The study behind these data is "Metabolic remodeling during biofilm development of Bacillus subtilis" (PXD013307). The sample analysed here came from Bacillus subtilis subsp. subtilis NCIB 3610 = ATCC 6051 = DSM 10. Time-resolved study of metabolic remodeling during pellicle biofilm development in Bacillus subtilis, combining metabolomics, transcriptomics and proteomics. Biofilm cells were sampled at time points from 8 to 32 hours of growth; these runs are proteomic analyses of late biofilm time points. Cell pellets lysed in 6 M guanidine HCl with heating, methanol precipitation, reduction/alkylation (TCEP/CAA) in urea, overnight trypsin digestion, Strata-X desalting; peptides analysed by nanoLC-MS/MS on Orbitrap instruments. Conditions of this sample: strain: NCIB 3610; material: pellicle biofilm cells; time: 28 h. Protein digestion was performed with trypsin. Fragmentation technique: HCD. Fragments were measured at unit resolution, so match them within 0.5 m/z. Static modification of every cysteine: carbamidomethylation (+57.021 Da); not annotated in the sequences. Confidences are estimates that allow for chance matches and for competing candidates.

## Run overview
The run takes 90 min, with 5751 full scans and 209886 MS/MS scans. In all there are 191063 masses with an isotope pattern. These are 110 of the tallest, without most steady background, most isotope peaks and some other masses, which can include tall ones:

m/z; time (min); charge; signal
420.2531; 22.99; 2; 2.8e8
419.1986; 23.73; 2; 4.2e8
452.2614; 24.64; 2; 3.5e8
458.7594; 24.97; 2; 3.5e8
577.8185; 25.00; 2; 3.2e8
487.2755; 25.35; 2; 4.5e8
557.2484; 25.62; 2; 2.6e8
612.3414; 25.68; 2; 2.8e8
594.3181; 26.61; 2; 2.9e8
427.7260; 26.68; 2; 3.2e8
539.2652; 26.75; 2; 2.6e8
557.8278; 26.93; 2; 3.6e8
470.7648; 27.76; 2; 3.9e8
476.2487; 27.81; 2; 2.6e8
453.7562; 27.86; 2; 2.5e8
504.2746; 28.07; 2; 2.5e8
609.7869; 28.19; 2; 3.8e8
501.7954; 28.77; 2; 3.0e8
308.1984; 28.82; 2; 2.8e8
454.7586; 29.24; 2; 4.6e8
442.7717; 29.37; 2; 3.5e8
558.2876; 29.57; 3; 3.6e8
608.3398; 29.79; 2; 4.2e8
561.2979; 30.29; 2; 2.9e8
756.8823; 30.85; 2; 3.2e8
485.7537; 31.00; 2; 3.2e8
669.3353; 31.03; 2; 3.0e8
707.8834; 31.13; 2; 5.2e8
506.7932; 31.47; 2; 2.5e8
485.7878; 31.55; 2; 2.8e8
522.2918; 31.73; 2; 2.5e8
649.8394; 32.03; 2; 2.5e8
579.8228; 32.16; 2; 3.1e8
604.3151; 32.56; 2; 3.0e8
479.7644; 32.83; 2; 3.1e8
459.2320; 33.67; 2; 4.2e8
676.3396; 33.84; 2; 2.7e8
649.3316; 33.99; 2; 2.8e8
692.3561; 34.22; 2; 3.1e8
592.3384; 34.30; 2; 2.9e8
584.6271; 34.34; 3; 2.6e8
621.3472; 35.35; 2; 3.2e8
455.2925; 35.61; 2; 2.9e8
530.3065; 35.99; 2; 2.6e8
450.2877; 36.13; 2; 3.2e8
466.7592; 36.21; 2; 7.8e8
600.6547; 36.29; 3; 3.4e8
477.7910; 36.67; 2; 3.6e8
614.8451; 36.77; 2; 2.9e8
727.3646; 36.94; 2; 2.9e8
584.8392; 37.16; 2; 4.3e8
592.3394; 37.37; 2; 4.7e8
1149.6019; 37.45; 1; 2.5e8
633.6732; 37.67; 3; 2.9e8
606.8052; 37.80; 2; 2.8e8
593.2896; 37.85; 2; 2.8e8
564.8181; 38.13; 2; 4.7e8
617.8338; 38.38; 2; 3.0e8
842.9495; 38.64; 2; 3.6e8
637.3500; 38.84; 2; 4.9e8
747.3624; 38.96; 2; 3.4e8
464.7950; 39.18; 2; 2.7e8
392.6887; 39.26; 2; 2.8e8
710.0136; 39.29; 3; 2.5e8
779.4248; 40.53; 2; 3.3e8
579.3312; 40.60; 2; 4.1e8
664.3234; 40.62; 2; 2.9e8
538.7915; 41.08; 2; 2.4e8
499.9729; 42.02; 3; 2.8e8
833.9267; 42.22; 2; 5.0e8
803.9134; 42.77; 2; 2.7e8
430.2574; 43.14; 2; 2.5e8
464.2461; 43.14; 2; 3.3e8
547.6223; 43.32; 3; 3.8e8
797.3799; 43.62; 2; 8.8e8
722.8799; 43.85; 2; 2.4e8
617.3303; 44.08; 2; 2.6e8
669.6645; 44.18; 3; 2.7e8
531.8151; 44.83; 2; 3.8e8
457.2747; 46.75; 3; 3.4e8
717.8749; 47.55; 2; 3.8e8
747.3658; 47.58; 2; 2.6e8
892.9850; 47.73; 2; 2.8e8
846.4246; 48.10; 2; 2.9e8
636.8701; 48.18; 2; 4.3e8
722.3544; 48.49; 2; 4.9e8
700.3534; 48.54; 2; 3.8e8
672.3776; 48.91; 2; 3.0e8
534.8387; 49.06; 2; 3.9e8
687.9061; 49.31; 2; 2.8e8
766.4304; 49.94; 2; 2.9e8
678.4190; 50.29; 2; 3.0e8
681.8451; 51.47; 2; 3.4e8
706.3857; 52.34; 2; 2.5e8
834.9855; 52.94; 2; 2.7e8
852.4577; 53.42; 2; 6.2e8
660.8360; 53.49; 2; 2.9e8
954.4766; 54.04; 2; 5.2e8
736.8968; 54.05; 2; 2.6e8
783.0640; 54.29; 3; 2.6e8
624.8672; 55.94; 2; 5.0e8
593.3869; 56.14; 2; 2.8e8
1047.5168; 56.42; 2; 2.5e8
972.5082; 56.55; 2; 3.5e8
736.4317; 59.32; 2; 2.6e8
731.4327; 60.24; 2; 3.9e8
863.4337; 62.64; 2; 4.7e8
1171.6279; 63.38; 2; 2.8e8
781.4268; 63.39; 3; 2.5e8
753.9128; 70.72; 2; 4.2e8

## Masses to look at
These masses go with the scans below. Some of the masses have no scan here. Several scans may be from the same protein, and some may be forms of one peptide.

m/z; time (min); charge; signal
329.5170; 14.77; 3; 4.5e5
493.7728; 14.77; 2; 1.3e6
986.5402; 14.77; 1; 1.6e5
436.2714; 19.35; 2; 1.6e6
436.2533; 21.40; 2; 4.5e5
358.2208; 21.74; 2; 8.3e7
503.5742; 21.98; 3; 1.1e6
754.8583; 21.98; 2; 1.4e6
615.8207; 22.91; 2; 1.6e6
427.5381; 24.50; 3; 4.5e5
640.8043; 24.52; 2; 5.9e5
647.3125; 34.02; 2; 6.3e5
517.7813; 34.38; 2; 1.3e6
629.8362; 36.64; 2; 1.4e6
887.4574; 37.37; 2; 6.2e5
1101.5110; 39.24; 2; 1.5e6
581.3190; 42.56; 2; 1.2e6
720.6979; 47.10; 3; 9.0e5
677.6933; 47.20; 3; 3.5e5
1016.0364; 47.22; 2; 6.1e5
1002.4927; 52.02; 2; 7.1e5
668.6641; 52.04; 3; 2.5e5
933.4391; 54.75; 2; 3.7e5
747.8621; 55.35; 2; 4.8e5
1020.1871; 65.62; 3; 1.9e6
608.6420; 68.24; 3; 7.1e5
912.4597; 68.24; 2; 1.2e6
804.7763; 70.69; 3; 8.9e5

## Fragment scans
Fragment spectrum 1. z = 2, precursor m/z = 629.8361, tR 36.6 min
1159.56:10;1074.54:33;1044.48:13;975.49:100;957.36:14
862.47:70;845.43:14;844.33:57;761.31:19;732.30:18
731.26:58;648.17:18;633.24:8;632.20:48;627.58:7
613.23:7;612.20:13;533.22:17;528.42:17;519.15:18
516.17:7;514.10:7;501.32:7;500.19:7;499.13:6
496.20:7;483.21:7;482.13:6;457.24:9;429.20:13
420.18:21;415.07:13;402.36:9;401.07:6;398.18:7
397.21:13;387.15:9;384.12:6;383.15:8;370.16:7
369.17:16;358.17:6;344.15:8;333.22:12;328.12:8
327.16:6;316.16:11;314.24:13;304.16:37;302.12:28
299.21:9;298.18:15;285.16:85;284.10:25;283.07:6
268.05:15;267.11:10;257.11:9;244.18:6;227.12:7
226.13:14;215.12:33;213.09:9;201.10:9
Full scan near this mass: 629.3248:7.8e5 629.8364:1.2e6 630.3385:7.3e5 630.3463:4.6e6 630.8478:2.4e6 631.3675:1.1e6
Identified fragments:
- 731.26: y6
- 844.33: y7
- 632.20: y5
- 304.16: y2
- 215.12: b2
- 302.12: b3
- 284.10: b3-H2O
- 732.30: y6 iso1
- 528.42: b5
- 533.22: y4
- 845.43: y7 iso1
- 957.36: y8
- 415.07: b4
- 1044.48: y9
- 397.21: b4-H2O
- 1159.56: y10
- 387.15: a4
- 633.24: y5 iso1
- 516.17: y4-NH3
- 500.19: a5
- 401.07: y3-H2O
Best hit: VDSLLVVNDER
Confidence: secure, 99%

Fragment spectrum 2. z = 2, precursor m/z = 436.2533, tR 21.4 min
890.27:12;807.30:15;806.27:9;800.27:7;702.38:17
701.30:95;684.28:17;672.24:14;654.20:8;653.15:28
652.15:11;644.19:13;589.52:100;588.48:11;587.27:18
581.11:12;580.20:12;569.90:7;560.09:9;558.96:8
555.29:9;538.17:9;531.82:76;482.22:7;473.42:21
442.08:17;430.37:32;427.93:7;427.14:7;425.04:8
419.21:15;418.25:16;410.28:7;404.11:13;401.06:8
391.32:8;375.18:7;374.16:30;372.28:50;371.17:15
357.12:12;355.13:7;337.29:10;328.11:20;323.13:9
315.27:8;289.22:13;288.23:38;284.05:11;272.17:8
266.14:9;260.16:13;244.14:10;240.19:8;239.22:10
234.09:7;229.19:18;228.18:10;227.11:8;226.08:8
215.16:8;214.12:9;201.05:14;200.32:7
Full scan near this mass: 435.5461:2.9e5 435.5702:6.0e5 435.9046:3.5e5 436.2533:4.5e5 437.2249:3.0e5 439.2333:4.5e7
Identified fragments:
- 701.30: y6
- 374.16: y3
- 587.27: y5
- 684.28: y6-NH3
- 702.38: y6 iso1
- 371.17: a4
- 260.16: y2
- 357.12: y3-NH3
- 427.14: p-H2O^2
- 375.18: y3 iso1
- 800.27: y7
Best hit: AVNNVNLK
Confidence: secure, 99%

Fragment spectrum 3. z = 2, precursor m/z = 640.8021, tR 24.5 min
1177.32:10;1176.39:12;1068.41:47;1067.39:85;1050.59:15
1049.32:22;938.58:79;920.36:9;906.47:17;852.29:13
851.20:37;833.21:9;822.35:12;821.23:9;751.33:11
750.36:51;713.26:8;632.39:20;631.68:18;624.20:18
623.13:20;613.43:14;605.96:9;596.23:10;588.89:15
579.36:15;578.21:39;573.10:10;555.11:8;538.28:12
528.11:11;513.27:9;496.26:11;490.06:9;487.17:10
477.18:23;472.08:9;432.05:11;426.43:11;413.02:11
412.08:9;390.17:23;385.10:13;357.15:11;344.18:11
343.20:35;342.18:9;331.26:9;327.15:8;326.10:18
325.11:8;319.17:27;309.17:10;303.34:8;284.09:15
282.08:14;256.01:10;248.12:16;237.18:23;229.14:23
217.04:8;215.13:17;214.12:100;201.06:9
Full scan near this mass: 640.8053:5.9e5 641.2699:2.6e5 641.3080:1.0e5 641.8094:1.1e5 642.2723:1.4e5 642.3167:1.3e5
Identified fragments:
- 214.12: b2
- 1067.39: y11
- 938.58: y10
- 750.36: y8
- 1068.41: y11 iso1
- 578.21: y6
- 851.20: y9
- 343.20: b3
- 319.17: y3
- 390.17: y4
- 477.18: y5
- 326.10: b3-NH3
- 631.68: p-H2O^2
- 248.12: y2
- 579.36: y6 iso1
- 852.29: y9 iso1
- 413.02: b4-NH3
- 751.33: y8 iso1
- 426.43: y9^2
- 920.36: y10-H2O
- 513.27: b5-H2O
- 412.08: b4-H2O
- 325.11: b3-H2O
Best hit: NVESTGDTSAATK
Confidence: secure, 99%

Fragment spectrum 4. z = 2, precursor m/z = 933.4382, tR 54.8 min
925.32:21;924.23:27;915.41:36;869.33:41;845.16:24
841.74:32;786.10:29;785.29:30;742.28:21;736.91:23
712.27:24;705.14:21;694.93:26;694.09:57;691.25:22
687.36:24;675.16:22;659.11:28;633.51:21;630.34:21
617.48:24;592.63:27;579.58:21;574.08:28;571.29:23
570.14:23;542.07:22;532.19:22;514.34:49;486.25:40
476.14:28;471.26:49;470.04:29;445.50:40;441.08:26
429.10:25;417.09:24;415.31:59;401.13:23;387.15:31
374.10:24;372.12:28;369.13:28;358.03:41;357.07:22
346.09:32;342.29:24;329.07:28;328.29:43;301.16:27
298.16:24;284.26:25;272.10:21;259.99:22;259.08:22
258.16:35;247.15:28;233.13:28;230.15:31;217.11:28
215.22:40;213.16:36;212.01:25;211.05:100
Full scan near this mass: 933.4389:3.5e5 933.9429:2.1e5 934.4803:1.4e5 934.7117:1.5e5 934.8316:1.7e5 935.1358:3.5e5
Identified fragments: no assignments
Best hit: not identified

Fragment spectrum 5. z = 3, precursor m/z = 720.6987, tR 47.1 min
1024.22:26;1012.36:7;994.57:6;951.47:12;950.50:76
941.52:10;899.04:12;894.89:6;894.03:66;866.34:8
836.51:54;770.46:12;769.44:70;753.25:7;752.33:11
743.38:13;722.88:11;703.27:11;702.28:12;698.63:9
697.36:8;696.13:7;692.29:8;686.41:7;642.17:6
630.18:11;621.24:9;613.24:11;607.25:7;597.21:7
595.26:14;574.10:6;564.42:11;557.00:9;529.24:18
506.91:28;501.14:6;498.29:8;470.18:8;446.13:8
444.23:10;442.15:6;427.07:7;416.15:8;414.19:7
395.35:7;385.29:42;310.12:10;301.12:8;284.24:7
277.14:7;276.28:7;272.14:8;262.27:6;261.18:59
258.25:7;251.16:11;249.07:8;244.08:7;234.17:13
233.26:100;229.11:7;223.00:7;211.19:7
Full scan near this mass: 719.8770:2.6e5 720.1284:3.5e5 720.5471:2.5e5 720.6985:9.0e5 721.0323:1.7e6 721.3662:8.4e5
Identified fragments:
- 233.26: a2
- 950.50: y16^2
- 769.44: y6
- 894.03: y15^2
- 261.18: b2
- 836.51: y14^2
- 385.29: y6^2
- 506.91: y8^2
- 1024.22: y17^2
- 743.38: y12^2
- 770.46: y6 iso1
- 564.42: y9^2
- 630.18: y10^2 or b11-H2O^2
- 941.52: y16-H2O^2
- 444.23: y3
- 686.41: y11^2
- 994.57: y8-H2O
Best hit: IFIDGENIMDQDPVELRR
Confidence: secure, 99%

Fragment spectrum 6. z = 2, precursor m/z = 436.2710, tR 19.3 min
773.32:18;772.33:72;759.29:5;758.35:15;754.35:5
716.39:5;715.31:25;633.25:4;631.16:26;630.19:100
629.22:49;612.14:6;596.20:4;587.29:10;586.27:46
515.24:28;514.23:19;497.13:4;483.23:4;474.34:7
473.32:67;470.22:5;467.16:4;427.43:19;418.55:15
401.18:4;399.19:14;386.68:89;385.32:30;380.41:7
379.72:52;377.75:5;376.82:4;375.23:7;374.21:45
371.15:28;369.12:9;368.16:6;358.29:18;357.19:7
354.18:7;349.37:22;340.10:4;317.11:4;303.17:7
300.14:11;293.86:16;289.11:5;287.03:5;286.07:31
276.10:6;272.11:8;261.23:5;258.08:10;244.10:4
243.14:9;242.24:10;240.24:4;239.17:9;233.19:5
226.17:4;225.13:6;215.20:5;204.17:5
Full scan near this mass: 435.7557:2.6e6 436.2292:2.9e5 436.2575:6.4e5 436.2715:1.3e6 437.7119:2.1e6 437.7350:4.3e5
Identified fragments:
- 386.68: y7^2
- 772.33: y7
- 473.32: y4
- 586.27: y5
- 374.21: y3
- 286.07: b3
- 715.31: y6
- 349.37: b7^2 or y6-H2O^2
- 427.43: p-H2O^2
- 358.29: y6^2
- 773.32: y7 iso1
- 293.86: y5^2
- 399.19: b4
- 258.08: a3
- 587.29: y5 iso1
- 474.34: y4 iso1
- 357.19: y3-NH3
- 375.23: y3 iso1
- 303.17: y2
- 754.35: y7-H2O
- 716.39: y6 iso1
Best hit: VGELVAKR
Confidence: secure, 98%

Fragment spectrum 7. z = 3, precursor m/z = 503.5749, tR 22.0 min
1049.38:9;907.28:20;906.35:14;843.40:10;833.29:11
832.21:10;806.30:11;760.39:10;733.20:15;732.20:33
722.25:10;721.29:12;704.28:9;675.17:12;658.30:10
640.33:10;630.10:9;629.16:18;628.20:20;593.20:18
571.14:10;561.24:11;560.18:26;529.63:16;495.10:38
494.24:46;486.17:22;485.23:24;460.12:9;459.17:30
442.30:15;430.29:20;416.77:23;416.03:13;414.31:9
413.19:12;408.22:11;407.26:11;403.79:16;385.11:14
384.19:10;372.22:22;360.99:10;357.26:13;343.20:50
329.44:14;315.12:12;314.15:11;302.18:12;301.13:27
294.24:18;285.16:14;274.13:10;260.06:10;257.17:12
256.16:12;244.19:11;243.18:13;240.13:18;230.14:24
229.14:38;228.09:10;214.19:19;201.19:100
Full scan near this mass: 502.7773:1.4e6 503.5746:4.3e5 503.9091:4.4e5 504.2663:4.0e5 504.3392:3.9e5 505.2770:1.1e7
Identified fragments:
- 201.19: a2
- 343.20: b3
- 229.14: b2
- 442.30: b4
- 315.12: a3
- 658.30: b6
- 640.33: b6-H2O
Best hit: DLNVESTGDTSAATK
Confidence: probable, 90%

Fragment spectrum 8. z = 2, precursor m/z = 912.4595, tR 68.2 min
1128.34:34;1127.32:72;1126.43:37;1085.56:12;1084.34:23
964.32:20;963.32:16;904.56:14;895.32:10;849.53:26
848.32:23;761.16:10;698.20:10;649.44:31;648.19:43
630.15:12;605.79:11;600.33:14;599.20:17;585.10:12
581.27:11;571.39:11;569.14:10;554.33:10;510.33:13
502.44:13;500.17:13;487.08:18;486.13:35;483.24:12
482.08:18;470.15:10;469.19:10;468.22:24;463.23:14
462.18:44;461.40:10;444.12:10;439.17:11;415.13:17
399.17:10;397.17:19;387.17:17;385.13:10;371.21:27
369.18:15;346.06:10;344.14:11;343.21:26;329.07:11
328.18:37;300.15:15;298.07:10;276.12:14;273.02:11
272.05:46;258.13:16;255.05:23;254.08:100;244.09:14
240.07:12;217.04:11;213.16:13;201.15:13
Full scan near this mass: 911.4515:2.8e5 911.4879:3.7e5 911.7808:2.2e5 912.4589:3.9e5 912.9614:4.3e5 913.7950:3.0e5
Identified fragments:
- 254.08: b3-H2O
- 272.05: b3
- 462.18: y4
- 648.19: y5
- 1126.43: y9
- 486.13: b5
- 371.21: b4
- 343.21: a4
- 468.22: b5-H2O
- 848.32: y7
- 599.20: b6
- 963.32: y8
- 463.23: y4 iso1
- 244.09: a3
- 276.12: y2
- 630.15: y5-H2O
- 581.27: b6-H2O
- 698.20: b7
- 761.16: y6
- 444.12: y4-H2O
- 469.19: b5-H2O iso1
Best hit: ASLVDIVYDSLWGEEK
Confidence: secure, 99%

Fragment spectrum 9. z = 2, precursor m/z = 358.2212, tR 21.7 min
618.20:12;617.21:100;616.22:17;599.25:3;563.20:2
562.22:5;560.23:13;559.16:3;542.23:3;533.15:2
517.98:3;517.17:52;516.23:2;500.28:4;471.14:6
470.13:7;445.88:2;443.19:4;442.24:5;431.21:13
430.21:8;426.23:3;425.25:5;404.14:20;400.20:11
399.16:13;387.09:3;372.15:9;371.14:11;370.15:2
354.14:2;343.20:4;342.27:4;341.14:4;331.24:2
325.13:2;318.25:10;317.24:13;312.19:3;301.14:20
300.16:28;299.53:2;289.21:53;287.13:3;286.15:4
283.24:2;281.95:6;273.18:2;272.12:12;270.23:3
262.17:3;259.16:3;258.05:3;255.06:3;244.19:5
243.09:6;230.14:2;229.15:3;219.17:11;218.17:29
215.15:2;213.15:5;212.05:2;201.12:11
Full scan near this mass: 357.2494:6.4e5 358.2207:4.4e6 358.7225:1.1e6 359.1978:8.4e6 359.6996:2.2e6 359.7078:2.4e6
Relative to scan 6, the neutral mass is about 156.10 Da lighter. Shared peaks include scan 6's b3 and b4. Moved by the same mass: scan 6's y3 to 218.17 (y2 here), y4 to 317.24 (y3 here), y5 to 430.21 (y4 here), y7 to 616.22 (y6 here).
Identified fragments:
- 218.17: y2
- 616.22: y6
- 317.24: y3
- 399.16: b4
- 201.12: y2-NH3
- 430.21: y4
- 286.15: b3
- 258.05: a3
Best hit: VGELVAK
Confidence: favoured, 80%
Competing matches: none of these - outside chance, 20%

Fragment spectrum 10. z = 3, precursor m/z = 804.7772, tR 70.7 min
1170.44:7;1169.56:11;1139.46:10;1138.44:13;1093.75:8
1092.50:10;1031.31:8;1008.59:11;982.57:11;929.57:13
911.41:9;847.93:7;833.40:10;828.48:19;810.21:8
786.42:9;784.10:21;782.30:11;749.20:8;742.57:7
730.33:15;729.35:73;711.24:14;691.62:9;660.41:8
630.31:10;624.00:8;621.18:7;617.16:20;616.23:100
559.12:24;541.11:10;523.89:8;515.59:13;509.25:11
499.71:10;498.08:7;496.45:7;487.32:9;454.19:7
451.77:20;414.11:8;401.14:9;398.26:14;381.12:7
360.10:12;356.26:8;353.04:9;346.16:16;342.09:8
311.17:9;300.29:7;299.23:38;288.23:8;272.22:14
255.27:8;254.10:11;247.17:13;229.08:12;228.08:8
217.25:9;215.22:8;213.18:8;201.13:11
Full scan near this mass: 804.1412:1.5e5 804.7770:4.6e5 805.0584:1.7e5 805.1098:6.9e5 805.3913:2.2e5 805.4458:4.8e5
Identified fragments:
- 616.23: y6
- 729.35: y7
- 299.23: b3
- 559.12: y5
- 784.10: b14-H2O^2
- 617.16: y6 iso1
- 828.48: y8
- 730.33: y7 iso1
- 398.26: b4
- 929.57: y9
- 201.13: y3^2
- 1092.50: y10 or b10
- 833.40: b15-H2O^2
- 401.14: y3
- 288.23: y2
- 742.57: b13^2
- 381.12: b4-NH3
Best hit: ANLVSEVLHEDIYTVLGGTLLR
Confidence: secure, 99%

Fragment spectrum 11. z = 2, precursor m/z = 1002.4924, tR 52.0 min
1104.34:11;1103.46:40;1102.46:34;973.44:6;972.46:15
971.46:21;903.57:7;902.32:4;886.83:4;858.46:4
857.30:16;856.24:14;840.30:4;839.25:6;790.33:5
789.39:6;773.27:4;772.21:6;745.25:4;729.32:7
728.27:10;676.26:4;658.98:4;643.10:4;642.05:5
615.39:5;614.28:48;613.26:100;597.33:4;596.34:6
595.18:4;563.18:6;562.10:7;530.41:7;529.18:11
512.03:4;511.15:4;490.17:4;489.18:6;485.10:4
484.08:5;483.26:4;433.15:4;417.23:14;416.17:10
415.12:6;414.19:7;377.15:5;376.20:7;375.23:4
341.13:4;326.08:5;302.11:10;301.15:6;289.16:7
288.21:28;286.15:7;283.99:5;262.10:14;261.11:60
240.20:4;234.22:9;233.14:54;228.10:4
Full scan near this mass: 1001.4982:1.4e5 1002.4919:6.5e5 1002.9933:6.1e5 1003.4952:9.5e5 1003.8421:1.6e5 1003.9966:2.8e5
Compared with scan 5, the neutral mass is about 156.10 Da lighter. The peaks in common include scan 5's b2. Shifted by that mass: that scan's y3 to 288.21 (y2 here), y6 to 613.26 (y5 here).
Identified fragments:
- 613.26: y5
- 261.11: b2
- 233.14: a2
- 614.28: y5 iso1
- 1102.46: y9
- 288.21: y2
- 971.46: y8
- 972.46: y8 iso1
- 856.24: y7
- 417.23: y3
- 529.18: b5-NH3
- 728.27: y6
- 772.21: b7-NH3
- 789.39: b7
- 596.34: y5-NH3
- 489.18: b4
- 902.32: b8
Best hit: IFIDGENIMDQDPVELR
Confidence: secure, 99%

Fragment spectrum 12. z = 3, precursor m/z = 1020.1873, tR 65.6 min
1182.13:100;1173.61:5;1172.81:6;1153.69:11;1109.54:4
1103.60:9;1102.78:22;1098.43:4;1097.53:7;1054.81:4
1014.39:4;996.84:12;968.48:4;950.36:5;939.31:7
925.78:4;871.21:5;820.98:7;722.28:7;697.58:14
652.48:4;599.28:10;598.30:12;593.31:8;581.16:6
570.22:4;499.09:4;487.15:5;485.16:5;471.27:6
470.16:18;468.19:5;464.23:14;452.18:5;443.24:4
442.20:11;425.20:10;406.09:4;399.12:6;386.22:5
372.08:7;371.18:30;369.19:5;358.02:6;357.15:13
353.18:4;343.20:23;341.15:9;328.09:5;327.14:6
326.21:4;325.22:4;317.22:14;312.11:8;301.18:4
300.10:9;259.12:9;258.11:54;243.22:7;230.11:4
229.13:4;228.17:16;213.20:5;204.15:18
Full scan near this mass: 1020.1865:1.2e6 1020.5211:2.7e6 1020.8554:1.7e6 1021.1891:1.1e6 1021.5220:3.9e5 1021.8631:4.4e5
Identified fragments:
- 258.11: b3
- 371.18: b4
- 343.20: a4
- 1102.78: y19^2
- 204.15: y2
- 470.16: b5
- 317.22: y3
- 464.23: y4
- 598.30: b6
- 996.84: y17^2 or y27^3
- 442.20: a5
- 300.10: y3-NH3 or b6^2
- 593.31: y5
- 1097.53: y9
- 722.28: y6
- 372.08: b4 iso1
- 471.27: b5 iso1
- 452.18: b5-H2O
- 968.48: y8
- 1098.43: y9 iso1
- 353.18: b4-H2O
Best hit: AGEIVQVGTPDDILRNPADEFVEEFIGK
Confidence: secure, 99%

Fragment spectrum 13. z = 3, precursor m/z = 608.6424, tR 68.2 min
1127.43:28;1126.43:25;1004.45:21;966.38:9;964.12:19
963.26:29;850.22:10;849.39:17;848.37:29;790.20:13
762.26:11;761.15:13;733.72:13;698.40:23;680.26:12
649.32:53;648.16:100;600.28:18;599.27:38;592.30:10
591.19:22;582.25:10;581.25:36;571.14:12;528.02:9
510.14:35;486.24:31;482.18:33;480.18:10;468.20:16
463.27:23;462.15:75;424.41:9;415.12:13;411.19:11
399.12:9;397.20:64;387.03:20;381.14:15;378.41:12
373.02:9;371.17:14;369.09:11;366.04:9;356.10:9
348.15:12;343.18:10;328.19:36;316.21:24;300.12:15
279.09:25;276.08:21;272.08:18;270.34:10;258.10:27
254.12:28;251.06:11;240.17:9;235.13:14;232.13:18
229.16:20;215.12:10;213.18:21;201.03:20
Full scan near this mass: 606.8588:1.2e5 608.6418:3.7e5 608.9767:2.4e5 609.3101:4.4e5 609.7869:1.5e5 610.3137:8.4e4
Same neutral mass as scan 8, in a different charge state and at about the same time. Shared peaks include scan 8's b5, b6, b7, y2, y4, y5, y7 and y9.
Identified fragments:
- 648.16: y5
- 462.15: y4
- 649.32: y5 iso1
- 599.27: b6
- 581.25: b6-H2O
- 482.18: y8^2
- 486.24: b5
- 848.37: y7
- 254.12: b3-H2O
- 258.10: y2-H2O
- 1126.43: y9
- 463.27: y4 iso1
- 698.40: b7
- 276.08: y2
- 272.08: b3
- 600.28: b6 iso1
- 849.39: y7 iso1
- 468.20: b5-H2O
- 381.14: y6^2
- 371.17: b4
- 582.25: b6-H2O iso1
- 343.18: a4
Best hit: ASLVDIVYDSLWGEEK
Confidence: secure, 99%

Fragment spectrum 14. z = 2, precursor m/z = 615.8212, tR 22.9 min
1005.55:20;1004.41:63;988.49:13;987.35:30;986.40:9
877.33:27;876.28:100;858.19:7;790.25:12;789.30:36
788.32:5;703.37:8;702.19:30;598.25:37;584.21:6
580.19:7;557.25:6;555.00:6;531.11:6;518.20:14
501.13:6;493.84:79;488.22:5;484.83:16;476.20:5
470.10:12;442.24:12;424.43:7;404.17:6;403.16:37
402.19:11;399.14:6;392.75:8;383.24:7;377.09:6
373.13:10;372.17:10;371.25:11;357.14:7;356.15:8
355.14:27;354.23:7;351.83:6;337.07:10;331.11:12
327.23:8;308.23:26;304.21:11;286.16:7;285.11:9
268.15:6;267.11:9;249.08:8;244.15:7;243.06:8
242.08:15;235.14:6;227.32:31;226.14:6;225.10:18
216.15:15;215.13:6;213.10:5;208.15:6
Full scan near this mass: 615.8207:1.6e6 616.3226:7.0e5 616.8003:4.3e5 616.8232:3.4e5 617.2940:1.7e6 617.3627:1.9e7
Identified fragments:
- 876.28: y8
- 493.84: y9-H2O^2
- 1004.41: y9
- 403.16: y3
- 598.25: b6-H2O or y5-NH3
- 789.30: y7
- 227.32: b2
- 987.35: y9-NH3
- 702.19: y6
- 877.33: y8 iso1
- 355.14: b3
- 308.23: y5^2
- 1005.55: y9 iso1
- 518.20: y4
- 988.49: y9-NH3 iso1
- 790.25: y7 iso1
- 442.24: b4
- 304.21: y2
- 337.07: b3-H2O
- 986.40: y9-H2O
- 356.15: b3 iso1
- 327.23: a3
- 703.37: y6 iso1
- 404.17: y3 iso1
- 501.13: y4-NH3
- 351.83: y6^2
Best hit: LIQSSSPDVER
Confidence: secure, 99%

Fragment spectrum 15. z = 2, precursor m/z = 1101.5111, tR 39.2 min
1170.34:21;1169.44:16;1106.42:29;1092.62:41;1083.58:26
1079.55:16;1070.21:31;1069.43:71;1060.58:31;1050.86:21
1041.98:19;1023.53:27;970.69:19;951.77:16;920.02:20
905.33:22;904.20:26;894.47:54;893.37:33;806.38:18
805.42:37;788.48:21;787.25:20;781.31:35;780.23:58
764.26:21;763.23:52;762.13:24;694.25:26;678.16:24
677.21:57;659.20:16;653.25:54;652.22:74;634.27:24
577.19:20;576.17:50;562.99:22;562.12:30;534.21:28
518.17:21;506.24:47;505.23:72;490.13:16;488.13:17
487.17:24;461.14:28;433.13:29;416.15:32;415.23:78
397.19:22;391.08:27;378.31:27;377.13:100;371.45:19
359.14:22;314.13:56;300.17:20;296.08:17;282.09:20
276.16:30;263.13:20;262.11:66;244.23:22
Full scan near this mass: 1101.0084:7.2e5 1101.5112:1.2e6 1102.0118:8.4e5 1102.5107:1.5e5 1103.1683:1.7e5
Identified fragments:
- 377.13: y3
- 415.23: b4
- 652.22: y5
- 505.23: y4
- 262.11: y2
- 780.23: y6
- 677.21: b6
- 763.23: y12^2 or y6-NH3
- 805.42: b7
- 781.31: y6 iso1
- 893.37: y7
- 562.12: b5
- 534.21: a5
- 378.31: y3 iso1
- 904.20: b8
- 487.17: y4-H2O
- 634.27: y5-H2O
- 678.16: b6 iso1
- 359.14: y3-H2O
- 397.19: b4-H2O
- 300.17: b3
- 787.25: b7-H2O
- 282.09: b3-H2O
- 806.38: b7 iso1
- 1169.44: y9
- 659.20: b6-H2O
Best hit: TPTDFDQVQM(ox)EIQFKDDK picked at isotope +1
Confidence: probable, 90%

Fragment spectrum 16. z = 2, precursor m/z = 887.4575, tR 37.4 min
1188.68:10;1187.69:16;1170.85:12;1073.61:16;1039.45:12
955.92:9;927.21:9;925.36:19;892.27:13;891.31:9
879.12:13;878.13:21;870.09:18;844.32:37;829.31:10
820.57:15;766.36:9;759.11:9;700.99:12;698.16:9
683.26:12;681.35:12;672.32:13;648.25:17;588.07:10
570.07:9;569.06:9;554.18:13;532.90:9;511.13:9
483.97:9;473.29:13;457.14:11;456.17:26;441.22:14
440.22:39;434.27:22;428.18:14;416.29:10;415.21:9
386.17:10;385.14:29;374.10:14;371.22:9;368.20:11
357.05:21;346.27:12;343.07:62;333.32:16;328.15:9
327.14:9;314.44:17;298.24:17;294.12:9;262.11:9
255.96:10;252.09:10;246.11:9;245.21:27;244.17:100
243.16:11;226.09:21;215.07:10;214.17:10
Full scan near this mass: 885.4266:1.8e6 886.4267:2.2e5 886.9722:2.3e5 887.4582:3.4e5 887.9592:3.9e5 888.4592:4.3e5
Identified fragments:
- 244.17: y2-H2O
- 343.07: b3
- 844.32: y8
- 456.17: b4
- 434.27: y4
- 648.25: y6
- 1073.61: y10
- 1187.69: y11
- 333.32: y3
- 428.18: a4
- 683.26: b6-H2O
- 457.14: b4 iso1
- 215.07: b2
- 416.29: y4-H2O
- 1188.68: y11 iso1
- 262.11: y2
Best hit: VDQIMNTQPVTITADK
Confidence: secure, 99%

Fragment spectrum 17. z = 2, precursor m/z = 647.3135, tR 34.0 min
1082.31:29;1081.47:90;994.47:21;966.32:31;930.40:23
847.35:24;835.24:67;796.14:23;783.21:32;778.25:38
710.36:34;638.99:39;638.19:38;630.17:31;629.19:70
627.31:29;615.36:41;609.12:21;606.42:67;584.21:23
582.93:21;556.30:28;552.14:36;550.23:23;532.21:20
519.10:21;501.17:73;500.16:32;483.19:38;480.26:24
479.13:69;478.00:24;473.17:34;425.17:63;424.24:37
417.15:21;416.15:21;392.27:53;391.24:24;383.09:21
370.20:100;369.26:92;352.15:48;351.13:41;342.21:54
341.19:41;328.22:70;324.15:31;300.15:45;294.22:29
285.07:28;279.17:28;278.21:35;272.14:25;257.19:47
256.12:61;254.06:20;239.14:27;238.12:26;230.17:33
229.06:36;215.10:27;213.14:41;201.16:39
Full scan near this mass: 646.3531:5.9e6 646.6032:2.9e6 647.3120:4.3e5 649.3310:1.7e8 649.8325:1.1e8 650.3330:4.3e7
Identified fragments:
- 1081.47: y9
- 328.22: b3
- 835.24: y7
- 300.15: a3
- 213.14: b2
- 341.19: y5^2
- 638.19: p-H2O^2
- 778.25: y6
- 552.14: y4
- 966.32: y8
- 1082.31: y9 iso1
- 272.14: y2-H2O
Best hit: LVDMGPEYVDR
Confidence: secure, 98%

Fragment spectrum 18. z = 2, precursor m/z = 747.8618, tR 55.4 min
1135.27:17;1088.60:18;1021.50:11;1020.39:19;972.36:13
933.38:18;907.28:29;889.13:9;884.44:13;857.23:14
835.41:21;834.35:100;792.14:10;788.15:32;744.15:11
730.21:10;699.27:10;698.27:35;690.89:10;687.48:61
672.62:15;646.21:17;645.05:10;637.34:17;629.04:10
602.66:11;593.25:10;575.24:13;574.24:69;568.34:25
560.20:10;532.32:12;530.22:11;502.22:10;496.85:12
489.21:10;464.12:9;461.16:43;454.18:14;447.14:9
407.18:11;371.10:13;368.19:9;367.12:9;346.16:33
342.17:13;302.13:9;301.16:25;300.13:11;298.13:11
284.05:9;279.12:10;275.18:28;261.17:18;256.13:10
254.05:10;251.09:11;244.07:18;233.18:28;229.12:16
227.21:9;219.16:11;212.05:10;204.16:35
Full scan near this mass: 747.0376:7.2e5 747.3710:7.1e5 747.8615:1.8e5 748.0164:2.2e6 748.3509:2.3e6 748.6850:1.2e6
Compared with scan 12, this peptide measures about 1563.83 Da lighter. The peaks in common include scan 12's y2, y4 and y5.
Identified fragments:
- 204.16: y2
- 884.44: b8-H2O
- 300.13: y3-NH3
- 690.89: y12^2
- 593.25: y5
- 212.05: b2
- 464.12: y4
Best hit: NPADEFVEEFIGK
Confidence: probable, 90%

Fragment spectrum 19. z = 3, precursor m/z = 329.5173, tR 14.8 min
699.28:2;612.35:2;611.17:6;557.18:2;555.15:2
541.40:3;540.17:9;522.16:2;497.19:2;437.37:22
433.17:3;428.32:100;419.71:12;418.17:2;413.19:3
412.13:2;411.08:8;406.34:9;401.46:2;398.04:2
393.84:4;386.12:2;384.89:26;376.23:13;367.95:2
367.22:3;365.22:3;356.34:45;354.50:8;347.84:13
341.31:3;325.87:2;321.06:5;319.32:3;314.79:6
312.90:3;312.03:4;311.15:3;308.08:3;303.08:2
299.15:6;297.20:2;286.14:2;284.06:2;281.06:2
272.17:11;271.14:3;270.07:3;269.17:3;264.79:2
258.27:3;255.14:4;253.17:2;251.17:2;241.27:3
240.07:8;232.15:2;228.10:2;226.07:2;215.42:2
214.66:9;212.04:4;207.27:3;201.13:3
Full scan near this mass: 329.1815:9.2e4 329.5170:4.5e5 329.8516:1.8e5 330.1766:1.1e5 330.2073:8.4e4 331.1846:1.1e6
Identified fragments:
- 428.32: y3
- 356.34: y6-H2O^2
- 384.89: y7-H2O^2
- 437.37: y8^2
- 272.17: y2
- 214.66: y3^2
- 201.13: b2
- 258.27: b3
Best hit: LSGTAERPR
Confidence: secure, 99%

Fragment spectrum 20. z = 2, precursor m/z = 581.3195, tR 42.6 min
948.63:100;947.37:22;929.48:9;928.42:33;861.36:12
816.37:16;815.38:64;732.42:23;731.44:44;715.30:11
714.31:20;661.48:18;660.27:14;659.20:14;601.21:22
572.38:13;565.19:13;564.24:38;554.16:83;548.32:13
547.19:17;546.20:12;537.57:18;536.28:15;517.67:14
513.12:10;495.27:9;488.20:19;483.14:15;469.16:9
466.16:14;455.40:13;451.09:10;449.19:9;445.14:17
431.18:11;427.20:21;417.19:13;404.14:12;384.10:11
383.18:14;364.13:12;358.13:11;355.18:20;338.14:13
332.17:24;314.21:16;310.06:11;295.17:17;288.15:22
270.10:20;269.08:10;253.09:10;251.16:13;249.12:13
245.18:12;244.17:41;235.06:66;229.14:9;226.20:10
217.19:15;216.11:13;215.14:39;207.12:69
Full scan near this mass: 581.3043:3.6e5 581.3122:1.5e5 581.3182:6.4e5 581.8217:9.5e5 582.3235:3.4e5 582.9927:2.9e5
Identified fragments:
- 731.44: y6
- 215.14: b2
- 732.42: y6 iso1
- 947.37: y8
- 288.15: y2-H2O
- 547.19: y4
- 660.27: y5
- 572.38: p-H2O^2
- 431.18: b4
Best hit: TLSEAIQLMR
Confidence: probable, 90%

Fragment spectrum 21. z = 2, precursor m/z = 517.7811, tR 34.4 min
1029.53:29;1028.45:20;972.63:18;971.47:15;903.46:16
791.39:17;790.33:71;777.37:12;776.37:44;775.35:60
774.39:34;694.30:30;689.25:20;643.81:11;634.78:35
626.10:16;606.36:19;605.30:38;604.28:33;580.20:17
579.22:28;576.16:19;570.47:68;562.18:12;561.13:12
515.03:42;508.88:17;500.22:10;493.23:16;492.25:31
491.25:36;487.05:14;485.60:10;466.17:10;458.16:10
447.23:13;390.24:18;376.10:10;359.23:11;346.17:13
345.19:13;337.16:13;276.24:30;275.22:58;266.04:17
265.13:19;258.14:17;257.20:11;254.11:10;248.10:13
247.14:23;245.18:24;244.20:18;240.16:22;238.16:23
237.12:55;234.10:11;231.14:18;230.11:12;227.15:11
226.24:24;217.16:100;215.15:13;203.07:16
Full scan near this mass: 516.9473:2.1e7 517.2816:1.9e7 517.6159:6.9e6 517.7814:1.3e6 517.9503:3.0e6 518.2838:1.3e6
Identified fragments:
- 217.16: a2
- 790.33: y7
- 245.18: b2
- 689.25: y6
- 576.16: y5
- 791.39: y7 iso1
- 508.88: p-H2O^2
- 903.46: y8
- 345.19: y6^2
- 447.23: y4
- 234.10: y2
Best hit: MLTLENVSK
Confidence: secure, 98%

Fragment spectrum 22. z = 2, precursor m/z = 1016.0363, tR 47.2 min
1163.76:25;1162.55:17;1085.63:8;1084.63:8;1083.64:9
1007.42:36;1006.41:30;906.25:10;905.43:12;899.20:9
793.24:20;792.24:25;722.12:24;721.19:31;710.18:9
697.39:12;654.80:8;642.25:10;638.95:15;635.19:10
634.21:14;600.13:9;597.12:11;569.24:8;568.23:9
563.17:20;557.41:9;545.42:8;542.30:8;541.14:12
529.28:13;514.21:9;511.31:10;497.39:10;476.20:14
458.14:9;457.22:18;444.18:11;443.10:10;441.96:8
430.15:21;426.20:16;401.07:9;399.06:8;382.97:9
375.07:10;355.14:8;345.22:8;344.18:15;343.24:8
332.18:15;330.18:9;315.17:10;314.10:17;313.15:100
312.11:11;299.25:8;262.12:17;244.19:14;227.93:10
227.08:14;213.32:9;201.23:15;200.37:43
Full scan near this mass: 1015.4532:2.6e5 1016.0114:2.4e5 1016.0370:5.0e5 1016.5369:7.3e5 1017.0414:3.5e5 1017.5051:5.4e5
Identified fragments:
- 313.15: b3
- 200.37: b2
- 721.19: y7
- 1006.41: y10
- 792.24: y8
- 563.17: y5
- 1162.55: y12
- 262.12: y2
- 426.20: b4
- 638.95: y13^2
- 476.20: y4
- 634.21: y6
- 541.14: b5
- 905.43: y9
- 375.07: y3
Best hit: AQIIDDVNGVTLASASTLDK
Confidence: secure, 99%

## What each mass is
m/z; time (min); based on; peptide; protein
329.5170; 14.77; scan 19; LSGTAERPR; rplR
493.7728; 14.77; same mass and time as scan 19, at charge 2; LSGTAERPR; rplR
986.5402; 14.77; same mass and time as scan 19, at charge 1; LSGTAERPR; rplR
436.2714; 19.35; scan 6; VGELVAKR; rplR
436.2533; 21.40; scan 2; AVNNVNLK; opuBA
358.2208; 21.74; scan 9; VGELVAK (uncertain); rplR, if the peptide is right
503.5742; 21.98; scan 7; DLNVESTGDTSAATK; rplR
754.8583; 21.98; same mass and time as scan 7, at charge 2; DLNVESTGDTSAATK; rplR
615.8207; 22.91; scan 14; LIQSSSPDVER; opuBA
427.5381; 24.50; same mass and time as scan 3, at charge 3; NVESTGDTSAATK; rplR
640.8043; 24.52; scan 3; NVESTGDTSAATK; rplR
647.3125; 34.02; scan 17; LVDMGPEYVDR; opuBA
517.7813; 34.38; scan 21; MLTLENVSK; opuBA
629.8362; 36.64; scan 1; VDSLLVVNDER; opuBA
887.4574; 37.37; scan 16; VDQIMNTQPVTITADK; opuBA
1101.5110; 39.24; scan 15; TPTDFDQVQM(ox)EIQFKDDK picked at isotope +1; tasA
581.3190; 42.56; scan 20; TLSEAIQLMR; opuBA
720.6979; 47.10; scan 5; IFIDGENIMDQDPVELRR; opuBA
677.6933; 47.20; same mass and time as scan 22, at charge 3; AQIIDDVNGVTLASASTLDK; rplR
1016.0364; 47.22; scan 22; AQIIDDVNGVTLASASTLDK; rplR
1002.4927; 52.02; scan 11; IFIDGENIMDQDPVELR; opuBA
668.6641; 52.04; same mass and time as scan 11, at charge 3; IFIDGENIMDQDPVELR; opuBA
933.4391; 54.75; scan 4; unknown; -
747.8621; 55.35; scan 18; NPADEFVEEFIGK; opuBA
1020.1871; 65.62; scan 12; AGEIVQVGTPDDILRNPADEFVEEFIGK; opuBA
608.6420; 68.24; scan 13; ASLVDIVYDSLWGEEK; opuBA
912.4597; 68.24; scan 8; ASLVDIVYDSLWGEEK; opuBA
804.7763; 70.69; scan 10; ANLVSEVLHEDIYTVLGGTLLR; opuBA

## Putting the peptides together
- Scans 1, 2, 5, 8, 10, 11, 12, 13, 14, 16, 17, 18, 20 and 21: 13 peptides of Choline transport ATP-binding protein OpuBA (opuBA, Q45460). These scans cover residues 1-9, 17-24, 59-76, 121-131, 211-238, 241-277, 281-291, 309-330 and 360-375 of its 381 residues.
- Scans 3, 6, 7, 19 and 22: 5 peptides of Large ribosomal subunit protein uL18 (rplR, P46899). These scans cover residues 22-30 and 42-84 of its 120 residues. Scan 9 may belong here too.